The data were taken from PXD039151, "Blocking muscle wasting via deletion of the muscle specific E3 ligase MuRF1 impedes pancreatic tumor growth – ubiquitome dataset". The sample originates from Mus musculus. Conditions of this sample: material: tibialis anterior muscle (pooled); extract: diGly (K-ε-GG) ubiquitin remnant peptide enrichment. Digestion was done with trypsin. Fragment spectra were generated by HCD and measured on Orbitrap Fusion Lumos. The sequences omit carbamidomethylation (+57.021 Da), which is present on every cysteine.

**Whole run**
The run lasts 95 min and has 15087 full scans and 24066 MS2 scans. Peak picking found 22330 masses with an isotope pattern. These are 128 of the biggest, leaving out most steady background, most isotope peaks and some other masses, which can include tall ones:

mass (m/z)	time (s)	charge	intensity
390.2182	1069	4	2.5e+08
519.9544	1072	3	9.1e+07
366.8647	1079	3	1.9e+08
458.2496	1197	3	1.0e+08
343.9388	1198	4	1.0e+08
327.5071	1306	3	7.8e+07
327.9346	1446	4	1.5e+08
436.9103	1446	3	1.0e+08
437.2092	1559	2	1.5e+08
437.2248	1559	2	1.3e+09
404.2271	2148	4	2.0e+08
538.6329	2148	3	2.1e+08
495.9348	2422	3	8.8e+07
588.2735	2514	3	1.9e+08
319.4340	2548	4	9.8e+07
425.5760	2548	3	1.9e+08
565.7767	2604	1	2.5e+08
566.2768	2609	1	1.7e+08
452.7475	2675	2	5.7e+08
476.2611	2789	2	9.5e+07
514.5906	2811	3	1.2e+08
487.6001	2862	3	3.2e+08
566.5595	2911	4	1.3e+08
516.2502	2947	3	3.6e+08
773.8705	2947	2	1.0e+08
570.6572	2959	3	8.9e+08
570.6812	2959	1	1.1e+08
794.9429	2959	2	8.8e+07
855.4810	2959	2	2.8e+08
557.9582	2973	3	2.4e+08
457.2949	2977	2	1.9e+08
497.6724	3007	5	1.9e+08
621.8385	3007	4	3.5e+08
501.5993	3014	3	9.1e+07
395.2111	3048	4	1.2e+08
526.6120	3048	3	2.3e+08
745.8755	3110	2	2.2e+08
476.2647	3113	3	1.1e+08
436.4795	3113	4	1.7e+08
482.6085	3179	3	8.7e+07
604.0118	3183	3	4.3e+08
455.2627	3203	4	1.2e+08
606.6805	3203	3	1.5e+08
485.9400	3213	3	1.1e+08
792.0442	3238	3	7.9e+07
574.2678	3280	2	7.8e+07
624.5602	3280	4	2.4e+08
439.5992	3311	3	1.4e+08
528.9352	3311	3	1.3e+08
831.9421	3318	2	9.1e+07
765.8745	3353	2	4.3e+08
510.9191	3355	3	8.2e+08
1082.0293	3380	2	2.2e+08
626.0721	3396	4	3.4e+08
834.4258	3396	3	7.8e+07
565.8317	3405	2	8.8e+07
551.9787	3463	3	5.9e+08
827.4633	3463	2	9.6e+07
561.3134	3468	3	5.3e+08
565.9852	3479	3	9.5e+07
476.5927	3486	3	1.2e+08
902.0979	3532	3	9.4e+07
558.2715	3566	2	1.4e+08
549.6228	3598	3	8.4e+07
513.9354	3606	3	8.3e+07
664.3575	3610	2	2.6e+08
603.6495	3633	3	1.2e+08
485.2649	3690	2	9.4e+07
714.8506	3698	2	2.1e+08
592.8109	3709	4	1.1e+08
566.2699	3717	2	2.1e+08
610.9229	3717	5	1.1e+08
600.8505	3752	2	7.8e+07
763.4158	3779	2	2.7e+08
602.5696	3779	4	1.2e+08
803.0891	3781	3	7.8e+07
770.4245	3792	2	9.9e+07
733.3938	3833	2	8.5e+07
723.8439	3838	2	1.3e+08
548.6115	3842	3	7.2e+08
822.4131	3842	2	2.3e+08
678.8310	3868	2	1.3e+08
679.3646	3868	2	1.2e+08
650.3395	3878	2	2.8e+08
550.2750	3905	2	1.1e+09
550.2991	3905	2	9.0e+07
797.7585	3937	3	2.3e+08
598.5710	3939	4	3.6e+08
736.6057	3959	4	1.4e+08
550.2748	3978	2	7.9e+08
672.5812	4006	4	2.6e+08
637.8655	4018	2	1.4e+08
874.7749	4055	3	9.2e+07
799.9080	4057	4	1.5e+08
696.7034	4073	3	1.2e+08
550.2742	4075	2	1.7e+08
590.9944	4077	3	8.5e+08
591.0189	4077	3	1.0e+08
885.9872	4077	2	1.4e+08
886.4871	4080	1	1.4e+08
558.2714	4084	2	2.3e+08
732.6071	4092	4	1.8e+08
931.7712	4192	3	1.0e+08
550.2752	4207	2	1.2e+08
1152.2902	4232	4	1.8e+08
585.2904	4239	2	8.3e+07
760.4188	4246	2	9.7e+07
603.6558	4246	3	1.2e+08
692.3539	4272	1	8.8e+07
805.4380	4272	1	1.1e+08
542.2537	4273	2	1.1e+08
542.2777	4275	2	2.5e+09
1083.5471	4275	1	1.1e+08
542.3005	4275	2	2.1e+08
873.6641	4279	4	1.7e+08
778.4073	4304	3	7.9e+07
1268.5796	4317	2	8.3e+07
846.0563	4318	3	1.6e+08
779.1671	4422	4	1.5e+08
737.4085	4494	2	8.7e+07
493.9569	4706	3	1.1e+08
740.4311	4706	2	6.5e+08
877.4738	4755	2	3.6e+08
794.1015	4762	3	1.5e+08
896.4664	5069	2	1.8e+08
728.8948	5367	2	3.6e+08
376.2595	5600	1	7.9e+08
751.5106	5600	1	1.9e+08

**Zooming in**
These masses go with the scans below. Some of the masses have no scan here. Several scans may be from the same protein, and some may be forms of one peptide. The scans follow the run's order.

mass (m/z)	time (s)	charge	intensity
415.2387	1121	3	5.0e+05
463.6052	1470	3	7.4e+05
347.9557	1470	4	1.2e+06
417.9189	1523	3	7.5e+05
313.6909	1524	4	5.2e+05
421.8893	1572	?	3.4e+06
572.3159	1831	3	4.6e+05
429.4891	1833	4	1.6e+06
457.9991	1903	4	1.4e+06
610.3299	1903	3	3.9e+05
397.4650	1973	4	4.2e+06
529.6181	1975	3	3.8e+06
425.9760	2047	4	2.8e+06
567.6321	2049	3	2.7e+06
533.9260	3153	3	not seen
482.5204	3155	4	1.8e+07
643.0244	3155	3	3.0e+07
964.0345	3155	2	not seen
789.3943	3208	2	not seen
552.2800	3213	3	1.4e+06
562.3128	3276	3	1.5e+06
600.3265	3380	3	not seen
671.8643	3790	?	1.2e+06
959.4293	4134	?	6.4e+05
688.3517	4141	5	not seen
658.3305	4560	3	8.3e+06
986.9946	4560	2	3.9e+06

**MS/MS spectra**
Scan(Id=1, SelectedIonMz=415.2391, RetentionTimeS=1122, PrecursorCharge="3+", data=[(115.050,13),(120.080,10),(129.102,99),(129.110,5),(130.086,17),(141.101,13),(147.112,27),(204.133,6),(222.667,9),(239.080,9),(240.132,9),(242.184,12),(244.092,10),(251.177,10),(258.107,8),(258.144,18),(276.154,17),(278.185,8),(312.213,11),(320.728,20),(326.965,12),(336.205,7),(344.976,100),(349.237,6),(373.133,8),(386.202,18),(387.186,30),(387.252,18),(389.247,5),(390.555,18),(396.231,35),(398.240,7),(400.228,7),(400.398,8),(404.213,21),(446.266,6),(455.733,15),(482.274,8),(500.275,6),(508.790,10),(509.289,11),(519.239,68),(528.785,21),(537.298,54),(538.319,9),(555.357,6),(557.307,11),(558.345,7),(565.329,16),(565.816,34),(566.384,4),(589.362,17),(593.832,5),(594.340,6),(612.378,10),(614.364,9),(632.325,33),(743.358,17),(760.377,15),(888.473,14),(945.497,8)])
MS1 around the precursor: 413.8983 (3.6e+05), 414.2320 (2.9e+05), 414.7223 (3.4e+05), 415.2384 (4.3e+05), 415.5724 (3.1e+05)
Proposed peptide: IK[GG]KQIDQEK
ID confidence: likely
Lower-ranked matches: IKK[GG]QIDQEK (unlikely)
Positional isomers that this scan does not fully resolve.
Source protein: Myosin-4 (Myh4, Q5SX39)
Labelled peaks for the first candidate:
y1: 147.112
y2: 276.154
y3: 404.213
y4: 519.239
y5: 632.325
y6: 760.377
y7: 888.473
y8^2+: 565.816
b4: 612.378
y1-H2O: 129.102
y1-NH3: 130.086
y2-H2O: 258.144
y3-H2O: 386.202
y3-NH3: 387.186
y6-NH3: 743.358
DQE internal: 373.133

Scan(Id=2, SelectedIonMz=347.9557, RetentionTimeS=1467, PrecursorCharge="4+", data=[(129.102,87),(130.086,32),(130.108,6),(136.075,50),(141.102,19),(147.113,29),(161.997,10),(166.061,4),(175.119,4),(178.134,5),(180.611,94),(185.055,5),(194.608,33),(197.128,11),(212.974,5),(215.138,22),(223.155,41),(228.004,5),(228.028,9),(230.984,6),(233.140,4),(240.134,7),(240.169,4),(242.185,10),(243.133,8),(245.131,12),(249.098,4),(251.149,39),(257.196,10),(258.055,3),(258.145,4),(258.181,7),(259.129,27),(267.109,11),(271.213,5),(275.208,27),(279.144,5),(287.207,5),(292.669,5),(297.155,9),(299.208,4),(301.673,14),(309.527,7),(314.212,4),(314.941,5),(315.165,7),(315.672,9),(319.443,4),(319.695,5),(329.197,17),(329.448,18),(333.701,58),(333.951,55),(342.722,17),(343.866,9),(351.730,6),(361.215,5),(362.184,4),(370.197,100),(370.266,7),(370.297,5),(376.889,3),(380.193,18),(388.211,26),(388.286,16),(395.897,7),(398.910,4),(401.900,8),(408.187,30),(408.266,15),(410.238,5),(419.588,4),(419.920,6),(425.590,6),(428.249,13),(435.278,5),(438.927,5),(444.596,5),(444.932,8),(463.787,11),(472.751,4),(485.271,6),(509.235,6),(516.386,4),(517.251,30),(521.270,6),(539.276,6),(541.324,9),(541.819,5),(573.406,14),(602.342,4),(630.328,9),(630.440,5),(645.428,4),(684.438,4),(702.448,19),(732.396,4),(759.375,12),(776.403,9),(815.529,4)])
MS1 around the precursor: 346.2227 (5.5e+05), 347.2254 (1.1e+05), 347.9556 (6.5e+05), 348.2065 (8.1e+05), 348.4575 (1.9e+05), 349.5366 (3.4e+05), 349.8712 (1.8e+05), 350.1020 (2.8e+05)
Proposed peptide: HIHELEK[GG]IKK
ID confidence: confident
Lower-ranked matches: n/a
Source protein: Myosin-4 (Myh4, Q5SX39) (or a close relative)
Labelled peaks:
y1: 147.113
y2: 275.208
y3: 388.286
b2: 251.149
b3: 388.211
b3^2+: 194.608
b4: 517.251
b4^2+: 259.129
b5: 630.328
b5^2+: 315.672
b6: 759.375
b6^2+: 380.193
y1-H2O: 129.102
y1-NH3: 130.086
y2-H2O: 257.196
y2-NH3: 258.181
b2-H2O: 233.140
b3-H2O: 370.197
a2: 223.155
a5: 602.342
LEK[GG] internal: 485.271
HELE internal: 509.235

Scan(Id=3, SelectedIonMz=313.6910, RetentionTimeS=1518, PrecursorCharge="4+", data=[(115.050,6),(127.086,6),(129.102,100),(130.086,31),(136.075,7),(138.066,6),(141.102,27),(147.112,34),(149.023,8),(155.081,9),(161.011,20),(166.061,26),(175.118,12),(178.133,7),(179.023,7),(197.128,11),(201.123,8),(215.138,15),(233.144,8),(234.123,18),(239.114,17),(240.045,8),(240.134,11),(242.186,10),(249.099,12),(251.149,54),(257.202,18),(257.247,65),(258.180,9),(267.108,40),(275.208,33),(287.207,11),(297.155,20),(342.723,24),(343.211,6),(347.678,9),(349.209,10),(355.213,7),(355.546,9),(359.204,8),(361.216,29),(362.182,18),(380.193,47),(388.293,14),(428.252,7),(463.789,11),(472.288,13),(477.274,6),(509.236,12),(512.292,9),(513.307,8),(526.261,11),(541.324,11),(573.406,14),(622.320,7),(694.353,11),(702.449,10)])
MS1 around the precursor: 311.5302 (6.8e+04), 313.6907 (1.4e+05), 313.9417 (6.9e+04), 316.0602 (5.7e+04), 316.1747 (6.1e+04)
Compared with scan 2, this peptide measures about 137.06 Da lighter. The peaks in common include scan 2's y1, y2 and y3. Moved by the same mass: scan 2's b3 to 251.149 (b2 here), b4 to 380.193 (b3 here), b6 to 622.320 (b5 here).
Proposed peptide: IHELEK[GG]IKK
ID confidence: confident
Lower-ranked matches: n/a
Source protein: Myosin-4 (Myh4, Q5SX39) (or a close relative)
Labelled peaks:
y1: 147.112
y2: 275.208
y3: 388.293
b2: 251.149
b3: 380.193
b5: 622.320
y1-H2O: 129.102
y1-NH3: 130.086
y2-NH3: 258.180
b3-H2O: 362.182
HELE internal: 509.236

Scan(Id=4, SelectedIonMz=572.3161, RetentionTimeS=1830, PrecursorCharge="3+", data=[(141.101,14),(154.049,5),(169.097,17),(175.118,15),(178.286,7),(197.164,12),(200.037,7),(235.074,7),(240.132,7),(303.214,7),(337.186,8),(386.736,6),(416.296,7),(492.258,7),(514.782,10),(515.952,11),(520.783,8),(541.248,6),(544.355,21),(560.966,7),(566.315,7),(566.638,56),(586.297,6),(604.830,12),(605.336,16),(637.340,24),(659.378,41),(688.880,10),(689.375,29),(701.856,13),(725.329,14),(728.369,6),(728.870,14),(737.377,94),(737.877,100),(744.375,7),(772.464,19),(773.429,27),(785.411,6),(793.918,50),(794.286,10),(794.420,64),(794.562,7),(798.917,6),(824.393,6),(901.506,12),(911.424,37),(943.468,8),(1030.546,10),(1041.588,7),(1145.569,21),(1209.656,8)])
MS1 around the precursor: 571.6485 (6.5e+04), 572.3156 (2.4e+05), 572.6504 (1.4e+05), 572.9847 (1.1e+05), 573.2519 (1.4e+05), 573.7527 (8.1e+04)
Proposed peptide: KIAEKDEEIDQLKR
ID confidence: confident
Lower-ranked matches: n/a
Source protein: Myosin-4 (Myh4, Q5SX39) (or a close relative)
Labelled peaks:
y1: 175.118
y2: 303.214
y3: 416.296
y4: 544.355
y5: 659.378
y6: 772.464
y6^2+: 386.736
y7: 901.506
y8: 1030.546
y9: 1145.569
y10^2+: 637.340
y11^2+: 701.856
y12^2+: 737.377
y13^2+: 793.918
b8: 943.468
b10^2+: 586.297
y12-H2O^2+: 728.369
y12-NH3^2+: 728.870
y13-NH3^2+: 785.411
parent-H2O^3+: 566.315
parent-NH3^3+: 566.638
y12^2+ 13C: 737.877
y13^2+ 13C: 794.420

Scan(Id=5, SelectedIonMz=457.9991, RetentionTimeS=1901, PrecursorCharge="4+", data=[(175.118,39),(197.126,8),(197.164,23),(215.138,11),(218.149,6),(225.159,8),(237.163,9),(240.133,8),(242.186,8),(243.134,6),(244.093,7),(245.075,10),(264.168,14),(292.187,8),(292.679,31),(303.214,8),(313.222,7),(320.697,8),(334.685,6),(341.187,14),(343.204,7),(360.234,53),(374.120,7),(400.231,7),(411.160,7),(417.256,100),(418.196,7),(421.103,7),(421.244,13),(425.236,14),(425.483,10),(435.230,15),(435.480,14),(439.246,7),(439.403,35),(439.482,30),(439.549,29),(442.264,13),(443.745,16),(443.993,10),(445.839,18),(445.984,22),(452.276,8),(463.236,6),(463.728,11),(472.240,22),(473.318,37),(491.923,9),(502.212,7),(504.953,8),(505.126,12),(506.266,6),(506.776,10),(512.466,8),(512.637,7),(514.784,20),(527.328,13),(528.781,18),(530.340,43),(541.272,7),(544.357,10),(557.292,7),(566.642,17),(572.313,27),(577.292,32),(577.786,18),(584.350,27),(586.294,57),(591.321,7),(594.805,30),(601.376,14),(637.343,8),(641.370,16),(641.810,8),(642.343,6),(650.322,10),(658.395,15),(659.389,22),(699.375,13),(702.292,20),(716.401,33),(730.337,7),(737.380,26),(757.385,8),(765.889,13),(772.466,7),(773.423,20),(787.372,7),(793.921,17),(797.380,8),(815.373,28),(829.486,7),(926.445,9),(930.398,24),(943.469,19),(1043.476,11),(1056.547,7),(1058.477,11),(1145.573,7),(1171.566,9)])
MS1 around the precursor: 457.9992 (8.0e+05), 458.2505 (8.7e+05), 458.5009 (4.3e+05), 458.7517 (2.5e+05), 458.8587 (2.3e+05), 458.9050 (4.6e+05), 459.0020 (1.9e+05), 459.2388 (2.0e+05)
Compared with scan 4, this peptide measures about 114.04 Da heavier. Recurring here: that scan's b8, b10^2+ and y1. Moved by the same mass: scan 4's y2 to 417.256, y3 to 530.340, y4 to 658.395, y5 to 773.423.
Proposed peptide: KIAEKDEEIDQLK[GG]R
ID confidence: confident
Lower-ranked matches: n/a
Source protein: Myosin-4 (Myh4, Q5SX39) (or a close relative)
Labelled peaks:
y1: 175.118
y2: 417.256
y3: 530.340
y4: 658.395
y5: 773.423
y10^3+: 463.236
b2: 242.186
b3: 313.222
b4: 442.264
b8: 943.469
b8^2+: 472.240
b9: 1056.547
b9^2+: 528.781
b10: 1171.566
b10^2+: 586.294
b11^2+: 650.322
y2-NH3: 400.231
y4-NH3: 641.370
b2-NH3: 225.159
b4-NH3: 425.236
b6-NH3^2+: 334.685
b8-NH3: 926.445
b8-NH3^2+: 463.728
b10-H2O^2+: 577.292
b10-NH3^2+: 577.786
b11-NH3^2+: 641.810
DEE internal: 374.120
EKDE internal: 502.212

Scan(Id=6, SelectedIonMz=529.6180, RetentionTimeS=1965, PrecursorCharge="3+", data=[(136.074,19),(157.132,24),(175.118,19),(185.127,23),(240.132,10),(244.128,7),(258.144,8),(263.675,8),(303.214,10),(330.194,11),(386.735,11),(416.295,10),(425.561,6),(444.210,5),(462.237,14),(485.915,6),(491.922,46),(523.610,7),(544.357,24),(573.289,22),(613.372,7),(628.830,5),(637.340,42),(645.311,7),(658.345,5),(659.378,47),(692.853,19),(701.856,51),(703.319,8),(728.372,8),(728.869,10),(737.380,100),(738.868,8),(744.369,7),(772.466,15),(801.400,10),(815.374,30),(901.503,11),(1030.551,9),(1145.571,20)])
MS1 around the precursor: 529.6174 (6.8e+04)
Compared with scan 4, this peptide measures about 128.09 Da lighter. Recurring here: that scan's y6, y6^2+, y7, y8, y9, y10^2+, y11^2+ and y12^2+. Shifted by that mass: scan 4's b8 to 815.374 (b7 here).
Proposed peptide: IAEKDEEIDQLKR
ID confidence: confident
Lower-ranked matches: n/a
Source protein: Myosin-4 (Myh4, Q5SX39) (or a close relative)
Labelled peaks:
y1: 175.118
y2: 303.214
y3: 416.295
y4: 544.357
y5: 659.378
y5^2+: 330.194
y6: 772.466
y6^2+: 386.735
y7: 901.503
y8: 1030.551
y9: 1145.571
y9^2+: 573.289
y10^2+: 637.340
y11^2+: 701.856
y12^2+: 737.380
y12^3+: 491.922
b2: 185.127
b7: 815.374
y10-NH3^2+: 628.830
y11-H2O^2+: 692.853
y12-H2O^2+: 728.372
y12-NH3^2+: 728.869
a2: 157.132
parent-H2O^3+: 523.610
EK-H2O internal: 240.132
KD internal: 244.128
EK internal: 258.144

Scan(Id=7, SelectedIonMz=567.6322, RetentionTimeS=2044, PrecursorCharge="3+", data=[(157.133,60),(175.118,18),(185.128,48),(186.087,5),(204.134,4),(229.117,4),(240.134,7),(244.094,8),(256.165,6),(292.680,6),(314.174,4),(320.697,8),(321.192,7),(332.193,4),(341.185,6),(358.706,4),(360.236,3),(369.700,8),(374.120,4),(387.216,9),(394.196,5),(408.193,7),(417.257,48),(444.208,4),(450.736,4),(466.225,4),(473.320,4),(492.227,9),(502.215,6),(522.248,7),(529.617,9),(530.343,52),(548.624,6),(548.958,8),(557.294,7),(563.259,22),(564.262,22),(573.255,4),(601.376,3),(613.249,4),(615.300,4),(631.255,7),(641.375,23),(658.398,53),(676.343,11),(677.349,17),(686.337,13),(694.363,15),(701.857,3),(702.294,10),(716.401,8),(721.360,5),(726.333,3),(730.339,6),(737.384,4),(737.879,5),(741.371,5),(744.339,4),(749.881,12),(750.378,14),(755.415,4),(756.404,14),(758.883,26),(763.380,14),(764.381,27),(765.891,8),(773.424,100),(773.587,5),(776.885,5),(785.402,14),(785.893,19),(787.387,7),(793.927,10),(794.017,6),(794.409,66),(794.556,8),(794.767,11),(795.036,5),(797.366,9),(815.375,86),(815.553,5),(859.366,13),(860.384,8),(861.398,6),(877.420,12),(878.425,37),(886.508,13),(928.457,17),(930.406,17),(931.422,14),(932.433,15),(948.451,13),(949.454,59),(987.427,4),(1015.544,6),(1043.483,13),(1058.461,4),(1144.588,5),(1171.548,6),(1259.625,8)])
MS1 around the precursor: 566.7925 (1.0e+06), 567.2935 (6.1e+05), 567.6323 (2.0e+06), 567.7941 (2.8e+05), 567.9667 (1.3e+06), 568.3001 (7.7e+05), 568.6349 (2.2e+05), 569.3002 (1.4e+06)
Against scan 6, the neutral mass is about 114.04 Da heavier. Recurring here: scan 6's b2, b7 and y1. Moved by the same mass, divided by the ion's charge: scan 6's y2 to 417.257, y3 to 530.343, y4 to 658.398, y5 to 773.424, y5^2+ to 387.216.
Proposed peptide: IAEKDEEIDQLK[GG]R
ID confidence: confident
Lower-ranked matches: n/a
Source protein: Myosin-4 (Myh4, Q5SX39) (or a close relative)
Labelled peaks:
y1: 175.118
y2: 417.257
y3: 530.343
y4: 658.398
y5: 773.424
y5^2+: 387.216
y6: 886.508
y7: 1015.544
y8: 1144.588
y9: 1259.625
y10^2+: 694.363
y11^2+: 758.883
y12^2+: 794.409
b2: 185.128
b3: 314.174
b5: 557.294
b6: 686.337
b7: 815.375
b7^2+: 408.193
b8: 928.457
b9: 1043.483
b9^2+: 522.248
b10: 1171.548
y4-NH3: 641.375
y4-NH3^2+: 321.192
y5-H2O: 755.415
y5-NH3: 756.404
y11-H2O^2+: 749.881
y11-NH3^2+: 750.378
y12-H2O^2+: 785.402
y12-NH3^2+: 785.893
b7-H2O: 797.366
a2: 157.133
a7: 787.387
ID internal: 229.117
DQ internal: 244.094
DEE internal: 374.120
AEKD internal: 444.208
EKDE internal: 502.215

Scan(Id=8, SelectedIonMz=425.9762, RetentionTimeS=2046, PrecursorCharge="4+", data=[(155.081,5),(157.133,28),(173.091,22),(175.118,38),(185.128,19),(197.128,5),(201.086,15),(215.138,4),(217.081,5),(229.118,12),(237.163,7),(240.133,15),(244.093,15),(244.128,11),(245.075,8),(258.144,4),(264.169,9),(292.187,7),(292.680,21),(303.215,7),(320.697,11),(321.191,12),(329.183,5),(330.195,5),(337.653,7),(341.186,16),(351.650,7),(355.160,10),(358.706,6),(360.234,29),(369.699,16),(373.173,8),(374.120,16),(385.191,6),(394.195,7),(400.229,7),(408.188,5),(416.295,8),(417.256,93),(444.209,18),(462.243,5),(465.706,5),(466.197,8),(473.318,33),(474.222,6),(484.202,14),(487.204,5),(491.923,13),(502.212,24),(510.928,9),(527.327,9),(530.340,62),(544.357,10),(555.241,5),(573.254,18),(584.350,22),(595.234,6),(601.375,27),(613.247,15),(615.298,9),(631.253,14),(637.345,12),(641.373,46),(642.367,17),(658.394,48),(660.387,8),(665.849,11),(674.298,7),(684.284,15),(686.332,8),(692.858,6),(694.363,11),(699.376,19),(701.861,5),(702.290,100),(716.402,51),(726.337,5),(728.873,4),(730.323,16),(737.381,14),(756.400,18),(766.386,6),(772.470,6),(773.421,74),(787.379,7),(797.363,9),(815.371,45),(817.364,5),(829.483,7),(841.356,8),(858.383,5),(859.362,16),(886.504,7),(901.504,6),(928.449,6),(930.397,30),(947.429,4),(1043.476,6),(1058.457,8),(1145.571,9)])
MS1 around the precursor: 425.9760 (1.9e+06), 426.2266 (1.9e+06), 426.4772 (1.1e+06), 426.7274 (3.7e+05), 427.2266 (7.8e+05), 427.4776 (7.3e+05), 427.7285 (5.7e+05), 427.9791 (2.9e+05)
The same neutral mass as scan 7, in a different charge state and at about the same time. The peaks in common include scan 7's b9, y1, y2, y3, y4, y5, y6 and y10^2+.
Proposed peptide: IAEKDEEIDQLK[GG]R
ID confidence: confident
Lower-ranked matches: n/a
Source protein: Myosin-4 (Myh4, Q5SX39) (or a close relative)
Labelled peaks:
y1: 175.118
y2: 417.256
y3: 530.340
y4: 658.394
y5: 773.421
y6: 886.504
y10^2+: 694.363
b2: 185.128
b6: 686.332
b7: 815.371
b7^2+: 408.188
b8: 928.449
b9: 1043.476
y2-NH3: 400.229
y4-NH3: 641.373
y4-NH3^2+: 321.191
y5-NH3: 756.400
b7-H2O: 797.363
a2: 157.133
a7: 787.379
DEE internal: 374.120
AEKD internal: 444.209
EKDE internal: 502.212

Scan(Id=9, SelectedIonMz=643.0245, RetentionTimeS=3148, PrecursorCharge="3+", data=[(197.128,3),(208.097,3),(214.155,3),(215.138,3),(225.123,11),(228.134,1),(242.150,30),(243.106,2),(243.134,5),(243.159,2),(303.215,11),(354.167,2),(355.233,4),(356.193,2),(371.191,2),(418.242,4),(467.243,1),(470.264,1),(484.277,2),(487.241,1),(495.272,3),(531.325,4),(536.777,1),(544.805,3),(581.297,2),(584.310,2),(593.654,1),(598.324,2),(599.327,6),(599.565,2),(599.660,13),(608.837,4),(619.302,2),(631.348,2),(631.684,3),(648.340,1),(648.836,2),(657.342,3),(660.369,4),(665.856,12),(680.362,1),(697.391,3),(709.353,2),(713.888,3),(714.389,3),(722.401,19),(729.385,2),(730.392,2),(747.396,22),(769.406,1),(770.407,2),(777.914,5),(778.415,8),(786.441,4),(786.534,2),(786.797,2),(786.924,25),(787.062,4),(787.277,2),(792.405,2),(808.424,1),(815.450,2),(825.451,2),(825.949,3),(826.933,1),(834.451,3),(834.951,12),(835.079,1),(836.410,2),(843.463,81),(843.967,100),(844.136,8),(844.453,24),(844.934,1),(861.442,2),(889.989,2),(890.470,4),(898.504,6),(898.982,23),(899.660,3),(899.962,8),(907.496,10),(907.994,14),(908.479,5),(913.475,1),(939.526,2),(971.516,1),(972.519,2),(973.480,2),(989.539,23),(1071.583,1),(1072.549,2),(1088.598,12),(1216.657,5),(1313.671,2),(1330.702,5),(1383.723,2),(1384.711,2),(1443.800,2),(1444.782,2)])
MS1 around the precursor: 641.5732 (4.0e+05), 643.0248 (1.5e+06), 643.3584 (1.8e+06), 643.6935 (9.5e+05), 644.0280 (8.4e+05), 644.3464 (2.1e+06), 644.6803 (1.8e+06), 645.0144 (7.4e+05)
Proposed peptide: IQLELNQVK[GG]SEIDRK
ID confidence: confident
Lower-ranked matches: n/a
Source protein: Myosin-4 (Myh4, Q5SX39) (or a close relative)
Labelled peaks:
y2: 303.215
y3: 418.242
y4: 531.325
y5: 660.369
y6: 747.396
y7: 989.539
y7^2+: 495.272
y8: 1088.598
y8^2+: 544.805
y9: 1216.657
y9^2+: 608.837
y10: 1330.702
y10^2+: 665.856
y11: 1443.800
y11^2+: 722.401
y12^2+: 786.924
y13^2+: 843.463
y14^2+: 907.496
b2: 242.150
b3: 355.233
b4: 484.277
y6-H2O: 729.385
y7-H2O: 971.516
y7-NH3: 972.519
y8-NH3: 1071.583
y10-NH3: 1313.671
y10-NH3^2+: 657.342
y11-NH3^2+: 713.888
y12-H2O^2+: 777.914
y12-NH3^2+: 778.415
y13-H2O^2+: 834.451
y13-NH3^2+: 834.951
y14-NH3^2+: 898.982
b2-NH3: 225.123
b4-NH3: 467.243
a2: 214.155
LE-CO internal: 215.138
LN internal: 228.134
LE internal: 243.134
LNQ internal: 356.193
QLE internal: 371.191
LELN internal: 470.264
y11-NH3^2+ 13C: 714.389
y13^2+ 13C: 843.967
y14^2+ 13C: 907.994

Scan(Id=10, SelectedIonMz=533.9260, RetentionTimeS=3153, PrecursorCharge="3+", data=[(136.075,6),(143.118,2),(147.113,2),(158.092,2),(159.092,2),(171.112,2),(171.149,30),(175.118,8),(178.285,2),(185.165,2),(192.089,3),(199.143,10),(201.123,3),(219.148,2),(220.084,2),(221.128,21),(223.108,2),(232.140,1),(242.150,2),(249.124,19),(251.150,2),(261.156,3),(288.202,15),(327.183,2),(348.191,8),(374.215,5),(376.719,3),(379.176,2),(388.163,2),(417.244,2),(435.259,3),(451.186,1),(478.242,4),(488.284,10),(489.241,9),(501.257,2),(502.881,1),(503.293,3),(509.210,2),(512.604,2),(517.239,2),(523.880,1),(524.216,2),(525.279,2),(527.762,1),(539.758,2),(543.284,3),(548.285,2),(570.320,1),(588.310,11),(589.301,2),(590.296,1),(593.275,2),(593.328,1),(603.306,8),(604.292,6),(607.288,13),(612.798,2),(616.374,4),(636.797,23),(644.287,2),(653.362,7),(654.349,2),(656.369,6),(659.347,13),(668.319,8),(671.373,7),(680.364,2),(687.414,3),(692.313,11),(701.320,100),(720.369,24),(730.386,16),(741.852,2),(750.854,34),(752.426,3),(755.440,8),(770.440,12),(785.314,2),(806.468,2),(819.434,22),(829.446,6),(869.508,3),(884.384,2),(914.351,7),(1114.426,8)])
Proposed peptide: unidentified

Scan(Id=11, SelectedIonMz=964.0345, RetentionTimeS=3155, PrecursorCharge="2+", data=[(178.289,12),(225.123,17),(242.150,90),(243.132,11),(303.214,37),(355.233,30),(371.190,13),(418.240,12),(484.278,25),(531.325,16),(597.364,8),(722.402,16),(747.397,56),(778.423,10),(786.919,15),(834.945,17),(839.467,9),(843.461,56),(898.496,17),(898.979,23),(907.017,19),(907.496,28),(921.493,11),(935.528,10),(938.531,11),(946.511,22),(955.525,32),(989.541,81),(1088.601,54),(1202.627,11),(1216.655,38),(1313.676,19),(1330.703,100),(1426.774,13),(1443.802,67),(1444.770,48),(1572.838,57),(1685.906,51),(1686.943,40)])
Same neutral mass as scan 9, at another charge and at about the same time. The peaks in common include that scan's y8, y9, y10, y11, y11^2+, y12^2+, y13^2+ and y14^2+.
Proposed peptide: IQLELNQVK[GG]SEIDRK
ID confidence: confident
Lower-ranked matches: n/a
Source protein: Myosin-4 (Myh4, Q5SX39) (or a close relative)
Labelled peaks:
y2: 303.214
y3: 418.240
y4: 531.325
y6: 747.397
y7: 989.541
y8: 1088.601
y9: 1216.655
y10: 1330.703
y11: 1443.802
y11^2+: 722.402
y12: 1572.838
y12^2+: 786.919
y13: 1685.906
y13^2+: 843.461
y14^2+: 907.496
b2: 242.150
b3: 355.233
b4: 484.278
b5: 597.364
b7: 839.467
b8: 938.531
y10-NH3: 1313.676
y11-NH3: 1426.774
y13-NH3^2+: 834.945
y14-H2O^2+: 898.496
y14-NH3^2+: 898.979
b2-NH3: 225.123
b8-NH3: 921.493
parent-NH3^2+: 955.525
LE internal: 243.132
QLE internal: 371.190

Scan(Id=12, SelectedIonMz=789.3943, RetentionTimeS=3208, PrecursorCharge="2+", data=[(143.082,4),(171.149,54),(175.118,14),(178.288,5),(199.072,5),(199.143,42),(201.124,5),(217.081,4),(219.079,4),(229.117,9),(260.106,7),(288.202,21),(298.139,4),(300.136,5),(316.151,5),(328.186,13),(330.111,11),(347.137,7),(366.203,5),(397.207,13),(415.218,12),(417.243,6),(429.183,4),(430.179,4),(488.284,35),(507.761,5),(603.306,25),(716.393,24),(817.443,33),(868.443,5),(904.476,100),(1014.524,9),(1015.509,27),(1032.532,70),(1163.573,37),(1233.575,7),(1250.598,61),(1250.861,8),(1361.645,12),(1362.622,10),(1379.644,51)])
Proposed peptide: VVESMQSTLDAEIR
ID confidence: confident
Lower-ranked matches: n/a
Source protein: Myosin-4 (Myh4, Q5SX39) (or a close relative)
Labelled peaks:
y1: 175.118
y2: 288.202
y3: 417.243
y4: 488.284
y5: 603.306
y6: 716.393
y7: 817.443
y8: 904.476
y9: 1032.532
y10: 1163.573
y11: 1250.598
y12: 1379.644
b2: 199.143
b3: 328.186
b4: 415.218
y9-H2O: 1014.524
y9-NH3: 1015.509
y9-H2O^2+: 507.761
y11-NH3: 1233.575
y12-H2O: 1361.645
y12-NH3: 1362.622
b4-H2O: 397.207
a2: 171.149
ES-H2O internal: 199.072
VE-CO internal: 201.124
ES internal: 217.081
SM internal: 219.079
VE internal: 229.117
MQ internal: 260.106
VES-H2O internal: 298.139
VES internal: 316.151
SMQ internal: 347.137

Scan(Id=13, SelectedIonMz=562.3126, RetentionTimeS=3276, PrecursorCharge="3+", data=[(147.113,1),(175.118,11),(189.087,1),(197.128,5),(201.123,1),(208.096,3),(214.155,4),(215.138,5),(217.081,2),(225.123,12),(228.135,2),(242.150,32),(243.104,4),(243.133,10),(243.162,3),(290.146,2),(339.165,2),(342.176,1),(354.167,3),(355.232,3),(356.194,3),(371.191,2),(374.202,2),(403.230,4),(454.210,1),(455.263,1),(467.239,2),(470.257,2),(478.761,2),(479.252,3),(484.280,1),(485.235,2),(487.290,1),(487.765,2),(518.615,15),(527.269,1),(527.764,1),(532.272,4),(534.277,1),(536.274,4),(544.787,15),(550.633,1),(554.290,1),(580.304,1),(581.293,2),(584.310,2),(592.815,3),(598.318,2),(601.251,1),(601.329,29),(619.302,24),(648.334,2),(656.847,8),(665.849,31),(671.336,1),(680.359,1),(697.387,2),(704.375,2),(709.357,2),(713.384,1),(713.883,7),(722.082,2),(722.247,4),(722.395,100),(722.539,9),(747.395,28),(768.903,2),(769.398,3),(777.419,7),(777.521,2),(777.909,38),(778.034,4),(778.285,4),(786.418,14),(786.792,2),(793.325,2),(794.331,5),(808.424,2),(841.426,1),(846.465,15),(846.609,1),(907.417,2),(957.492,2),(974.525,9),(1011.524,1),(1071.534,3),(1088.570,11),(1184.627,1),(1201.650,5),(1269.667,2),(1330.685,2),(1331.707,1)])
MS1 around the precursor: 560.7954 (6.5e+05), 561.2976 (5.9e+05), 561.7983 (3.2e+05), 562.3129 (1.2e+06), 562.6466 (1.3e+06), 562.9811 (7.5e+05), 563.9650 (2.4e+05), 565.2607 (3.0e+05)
Relative to scan 9, this peptide measures about 242.14 Da lighter. The peaks in common include that scan's b2, b3 and b4. Moved by the same mass, divided by the ion's charge: scan 9's y7 to 747.395 (y6 here), y7^2+ to 374.202 (y6^2+ here), y8 to 846.465 (y7 here), y9 to 974.525 (y8 here), y9^2+ to 487.765 (y8^2+ here).
Proposed peptide: IQLELNQVKSEIDR
ID confidence: confident
Lower-ranked matches: n/a
Source protein: Myosin-4 (Myh4, Q5SX39) (or a close relative)
Labelled peaks:
y1: 175.118
y2: 290.146
y3: 403.230
y4: 532.272
y5: 619.302
y6: 747.395
y6^2+: 374.202
y7: 846.465
y8: 974.525
y8^2+: 487.765
y9: 1088.570
y9^2+: 544.787
y10: 1201.650
y10^2+: 601.329
y11: 1330.685
y11^2+: 665.849
y12^2+: 722.395
y13^2+: 786.418
b2: 242.150
b3: 355.232
b4: 484.280
y8-NH3: 957.492
y8-H2O^2+: 478.761
y8-NH3^2+: 479.252
y9-NH3: 1071.534
y9-NH3^2+: 536.274
y10-NH3: 1184.627
y10-NH3^2+: 592.815
y11-H2O^2+: 656.847
y12-H2O^2+: 713.384
y12-NH3^2+: 713.883
y13-H2O^2+: 777.419
y13-NH3^2+: 777.909
b2-NH3: 225.123
a2: 214.155
SE-CO internal: 189.087
LE-CO internal: 215.138
SE internal: 217.081
LN internal: 228.135
LE internal: 243.133
NQV internal: 342.176
LNQ internal: 356.194
QLE internal: 371.191
LNQV internal: 455.263
LELN internal: 470.257
ELNQ internal: 485.235

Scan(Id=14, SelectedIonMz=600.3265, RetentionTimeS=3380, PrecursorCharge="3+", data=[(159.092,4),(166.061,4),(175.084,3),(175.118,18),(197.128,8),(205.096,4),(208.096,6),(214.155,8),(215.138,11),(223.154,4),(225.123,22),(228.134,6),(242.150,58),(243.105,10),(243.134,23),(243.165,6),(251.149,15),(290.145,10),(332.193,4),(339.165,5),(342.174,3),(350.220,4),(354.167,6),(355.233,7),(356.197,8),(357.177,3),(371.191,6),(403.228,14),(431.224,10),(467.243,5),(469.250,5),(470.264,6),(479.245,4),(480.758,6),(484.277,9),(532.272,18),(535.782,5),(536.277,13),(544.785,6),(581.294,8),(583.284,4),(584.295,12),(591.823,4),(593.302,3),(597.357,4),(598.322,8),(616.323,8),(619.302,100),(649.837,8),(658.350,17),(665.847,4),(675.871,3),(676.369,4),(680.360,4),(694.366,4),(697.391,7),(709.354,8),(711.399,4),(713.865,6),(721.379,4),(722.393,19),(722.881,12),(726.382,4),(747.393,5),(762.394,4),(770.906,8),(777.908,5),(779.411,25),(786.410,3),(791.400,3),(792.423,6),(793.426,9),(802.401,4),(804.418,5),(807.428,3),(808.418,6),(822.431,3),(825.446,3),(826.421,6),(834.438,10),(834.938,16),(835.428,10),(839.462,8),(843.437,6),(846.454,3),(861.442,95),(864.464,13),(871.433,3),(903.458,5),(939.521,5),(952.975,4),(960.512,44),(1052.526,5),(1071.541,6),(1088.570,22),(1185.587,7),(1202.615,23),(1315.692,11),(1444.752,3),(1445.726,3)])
Against scan 13, this peptide measures about 114.04 Da heavier. The peaks in common include scan 13's b2, b3, b4, y1, y2, y3, y4 and y5. Moved by the same mass, divided by the ion's charge: that scan's y6 to 861.442, y6^2+ to 431.224, y7 to 960.512, y8 to 1088.570, y8^2+ to 544.785.
Proposed peptide: IQLELNQVK[GG]SEIDR
ID confidence: confident
Lower-ranked matches: n/a
Source protein: Myosin-4 (Myh4, Q5SX39) (or a close relative)
Labelled peaks:
y1: 175.118
y2: 290.145
y3: 403.228
y4: 532.272
y5: 619.302
y6: 861.442
y6^2+: 431.224
y7: 960.512
y7^2+: 480.758
y8: 1088.570
y8^2+: 544.785
y9: 1202.615
y10: 1315.692
y10^2+: 658.350
y11: 1444.752
y11^2+: 722.881
y12^2+: 779.411
y13^2+: 843.437
b2: 242.150
b3: 355.233
b4: 484.277
b5: 597.357
b6: 711.399
b7: 839.462
y8-NH3: 1071.541
y8-H2O^2+: 535.782
y8-NH3^2+: 536.277
y9-NH3: 1185.587
y9-NH3^2+: 593.302
y10-NH3^2+: 649.837
y11-H2O^2+: 713.865
y12-NH3^2+: 770.906
y13-H2O^2+: 834.438
y13-NH3^2+: 834.938
b2-NH3: 225.123
b4-NH3: 467.243
b6-NH3: 694.366
b7-NH3: 822.431
b13-NH3^2+: 804.418
a2: 214.155
LE-CO internal: 215.138
LN internal: 228.134
LE internal: 243.134
ELN-H2O internal: 339.165
NQV internal: 342.174
ELN internal: 357.177
QLE internal: 371.191
Another precursor seems to contribute: LHVM[Oxidation]YIGRPVPAM[Oxidation]TWFHGQK (4+), giving b2 251.149, y3 332.193, b3 350.220, y4 469.250, y5 616.323, y6 802.401

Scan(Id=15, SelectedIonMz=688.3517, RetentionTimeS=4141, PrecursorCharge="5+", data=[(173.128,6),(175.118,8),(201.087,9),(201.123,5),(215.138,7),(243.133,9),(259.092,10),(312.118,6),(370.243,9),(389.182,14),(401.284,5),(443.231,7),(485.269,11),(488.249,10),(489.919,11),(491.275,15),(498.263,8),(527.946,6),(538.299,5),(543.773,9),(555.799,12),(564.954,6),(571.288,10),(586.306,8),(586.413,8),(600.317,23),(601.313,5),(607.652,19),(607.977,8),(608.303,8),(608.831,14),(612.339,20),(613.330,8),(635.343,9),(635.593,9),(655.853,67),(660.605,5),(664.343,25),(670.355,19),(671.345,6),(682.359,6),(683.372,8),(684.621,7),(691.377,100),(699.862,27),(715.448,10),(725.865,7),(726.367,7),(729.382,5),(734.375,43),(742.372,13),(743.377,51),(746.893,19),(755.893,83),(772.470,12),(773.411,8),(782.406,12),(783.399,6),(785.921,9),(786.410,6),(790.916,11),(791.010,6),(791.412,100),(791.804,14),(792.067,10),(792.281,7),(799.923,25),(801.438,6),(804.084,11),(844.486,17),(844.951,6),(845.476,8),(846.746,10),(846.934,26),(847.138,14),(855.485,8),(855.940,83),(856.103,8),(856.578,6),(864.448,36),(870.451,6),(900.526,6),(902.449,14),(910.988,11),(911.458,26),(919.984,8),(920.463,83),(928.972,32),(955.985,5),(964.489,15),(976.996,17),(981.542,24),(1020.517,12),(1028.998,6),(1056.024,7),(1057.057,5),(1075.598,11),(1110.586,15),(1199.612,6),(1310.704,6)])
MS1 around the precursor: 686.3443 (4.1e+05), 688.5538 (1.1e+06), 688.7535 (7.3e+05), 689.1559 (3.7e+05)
Proposed peptide: KQIDQEKSELQASLEEAEASLEHEEGKILR
ID confidence: confident
Lower-ranked matches: n/a
Source protein: Myosin-4 (Myh4, Q5SX39)
Labelled peaks:
y1: 175.118
y3: 401.284
y6: 715.448
y7: 844.486
y8: 981.542
y8^2+: 491.275
y9: 1110.586
y9^2+: 555.799
y10^2+: 612.339
y11: 1310.704
y11^2+: 655.853
y12^2+: 691.377
y13^2+: 755.893
y14^2+: 791.412
y14^3+: 527.946
y15^2+: 855.940
y16^2+: 920.463
y17^2+: 976.996
y18^2+: 1020.517
y19^2+: 1056.024
b3: 370.243
b4: 485.269
b5: 613.330
b6: 742.372
b7: 870.451
b9^2+: 543.773
b10: 1199.612
b10^2+: 600.317
b11^2+: 664.343
b11^3+: 443.231
b12^2+: 699.862
b13^2+: 743.377
b14^2+: 799.923
b15^2+: 864.448
b16^2+: 928.972
b17^2+: 964.489
b18^2+: 1028.998
y12-H2O^2+: 682.359
y13-H2O^2+: 746.893
y14-H2O^2+: 782.406
y15-H2O^2+: 846.934
y16-H2O^2+: 911.458
b13-H2O^2+: 734.375
b14-H2O^2+: 790.916
SL-CO internal: 173.128
EA internal: 201.087
SL internal: 201.123
EL-CO internal: 215.138
EL internal: 243.133
EE internal: 259.092

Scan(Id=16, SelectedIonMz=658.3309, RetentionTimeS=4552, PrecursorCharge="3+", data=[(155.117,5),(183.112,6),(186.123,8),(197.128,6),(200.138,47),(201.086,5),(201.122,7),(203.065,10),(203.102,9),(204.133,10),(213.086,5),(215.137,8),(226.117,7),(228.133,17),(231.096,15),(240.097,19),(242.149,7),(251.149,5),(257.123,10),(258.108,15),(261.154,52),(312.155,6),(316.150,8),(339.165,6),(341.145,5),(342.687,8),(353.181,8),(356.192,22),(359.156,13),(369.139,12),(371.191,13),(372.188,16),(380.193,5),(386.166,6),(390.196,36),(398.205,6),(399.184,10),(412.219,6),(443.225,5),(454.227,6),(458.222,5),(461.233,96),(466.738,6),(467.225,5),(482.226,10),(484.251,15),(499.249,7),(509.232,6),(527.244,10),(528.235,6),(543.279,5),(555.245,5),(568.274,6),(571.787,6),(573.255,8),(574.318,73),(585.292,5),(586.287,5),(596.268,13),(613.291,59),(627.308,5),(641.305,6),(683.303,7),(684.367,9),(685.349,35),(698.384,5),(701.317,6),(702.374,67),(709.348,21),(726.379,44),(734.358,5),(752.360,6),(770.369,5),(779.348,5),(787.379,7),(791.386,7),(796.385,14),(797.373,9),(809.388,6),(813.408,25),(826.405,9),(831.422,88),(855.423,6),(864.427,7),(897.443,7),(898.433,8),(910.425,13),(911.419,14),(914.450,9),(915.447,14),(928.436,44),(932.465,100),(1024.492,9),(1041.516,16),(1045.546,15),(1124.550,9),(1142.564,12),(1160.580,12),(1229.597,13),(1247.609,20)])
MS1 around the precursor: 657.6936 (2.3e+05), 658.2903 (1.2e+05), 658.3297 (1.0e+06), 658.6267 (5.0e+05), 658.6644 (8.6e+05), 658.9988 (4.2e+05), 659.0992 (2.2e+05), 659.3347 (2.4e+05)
Proposed peptide: NLQQEISDLTEQIAEGGK
ID confidence: confident
Lower-ranked matches: n/a
Source protein: Myosin-4 (Myh4, Q5SX39) (or a close relative)
Labelled peaks:
y2: 204.133
y3: 261.154
y4: 390.196
y5: 461.233
y6: 574.318
y7: 702.374
y8: 831.422
y9: 932.465
y9^2+: 466.738
y10: 1045.546
y11: 1160.580
y12: 1247.609
y15^2+: 809.388
b2: 228.133
b3: 356.192
b4: 484.251
b5: 613.291
b6: 726.379
b7: 813.408
b8: 928.436
b9: 1041.516
b10: 1142.564
y2-H2O: 186.123
y4-H2O: 372.188
y5-H2O: 443.225
y7-H2O: 684.367
y7-NH3: 685.349
y7-H2O^2+: 342.687
y9-H2O: 914.450
y9-NH3: 915.447
y9-NH3^2+: 458.222
y11-H2O^2+: 571.787
y12-H2O: 1229.597
y16-H2O^2+: 864.427
b3-NH3: 339.165
b4-NH3: 467.225
b5-NH3: 596.268
b6-NH3: 709.348
b7-NH3: 796.385
b8-H2O: 910.425
b8-NH3: 911.419
b9-NH3: 1024.492
b10-H2O: 1124.550
a2: 200.138
a6: 698.384
IS-H2O internal: 183.112
LT-H2O internal: 197.128
AE internal: 201.086
IS internal: 201.122
SD internal: 203.065
TE-CO internal: 203.102
TE-H2O internal: 213.086
LT internal: 215.137
TE internal: 231.096
QE-H2O internal: 240.097
LQ internal: 242.149
QQ internal: 257.123
QE internal: 258.108
ISD internal: 316.150
TEQ-H2O internal: 341.145
QEI-H2O internal: 353.181
TEQ internal: 359.156
QEI internal: 371.191
QQE internal: 386.166
LQQE internal: 499.249

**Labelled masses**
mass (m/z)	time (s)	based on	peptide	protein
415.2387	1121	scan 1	IK[GG]KQIDQEK (site uncertain)	Myh4
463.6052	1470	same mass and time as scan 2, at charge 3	HIHELEK[GG]IKK	Myh4 (or a close relative)
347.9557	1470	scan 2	HIHELEK[GG]IKK	Myh4 (or a close relative)
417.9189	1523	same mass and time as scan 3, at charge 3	IHELEK[GG]IKK	Myh4 (or a close relative)
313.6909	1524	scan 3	IHELEK[GG]IKK	Myh4 (or a close relative)
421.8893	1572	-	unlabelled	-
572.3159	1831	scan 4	KIAEKDEEIDQLKR	Myh4 (or a close relative)
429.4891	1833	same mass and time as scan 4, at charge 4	KIAEKDEEIDQLKR	Myh4 (or a close relative)
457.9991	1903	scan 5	KIAEKDEEIDQLK[GG]R	Myh4 (or a close relative)
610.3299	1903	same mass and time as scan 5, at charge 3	KIAEKDEEIDQLK[GG]R	Myh4 (or a close relative)
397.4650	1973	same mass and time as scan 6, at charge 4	IAEKDEEIDQLKR	Myh4 (or a close relative)
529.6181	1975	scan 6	IAEKDEEIDQLKR	Myh4 (or a close relative)
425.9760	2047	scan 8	IAEKDEEIDQLK[GG]R	Myh4 (or a close relative)
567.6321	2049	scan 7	IAEKDEEIDQLK[GG]R	Myh4 (or a close relative)
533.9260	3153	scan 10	unlabelled	-
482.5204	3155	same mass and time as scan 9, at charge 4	IQLELNQVK[GG]SEIDRK	Myh4 (or a close relative)
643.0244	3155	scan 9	IQLELNQVK[GG]SEIDRK	Myh4 (or a close relative)
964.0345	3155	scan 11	IQLELNQVK[GG]SEIDRK	Myh4 (or a close relative)
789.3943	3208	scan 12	VVESMQSTLDAEIR	Myh4 (or a close relative)
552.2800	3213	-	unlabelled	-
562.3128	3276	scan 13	IQLELNQVKSEIDR	Myh4 (or a close relative)
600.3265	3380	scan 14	IQLELNQVK[GG]SEIDR	Myh4 (or a close relative)
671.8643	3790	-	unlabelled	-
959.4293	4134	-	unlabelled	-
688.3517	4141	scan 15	KQIDQEKSELQASLEEAEASLEHEEGKILR	Myh4
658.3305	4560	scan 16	NLQQEISDLTEQIAEGGK	Myh4 (or a close relative)
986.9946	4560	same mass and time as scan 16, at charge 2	NLQQEISDLTEQIAEGGK	Myh4 (or a close relative)

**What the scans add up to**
- Scans 1, 2, 3, 4, 5, 6, 7, 8, 9, 11, 12, 13, 14, 15 and 16: 10 peptides of Myosin-4 (Myh4, Q5SX39). These scans cover residues 1508-1592 and 1597-1610 of its 1939 residues. 8 of the peptides could also come from a close relative.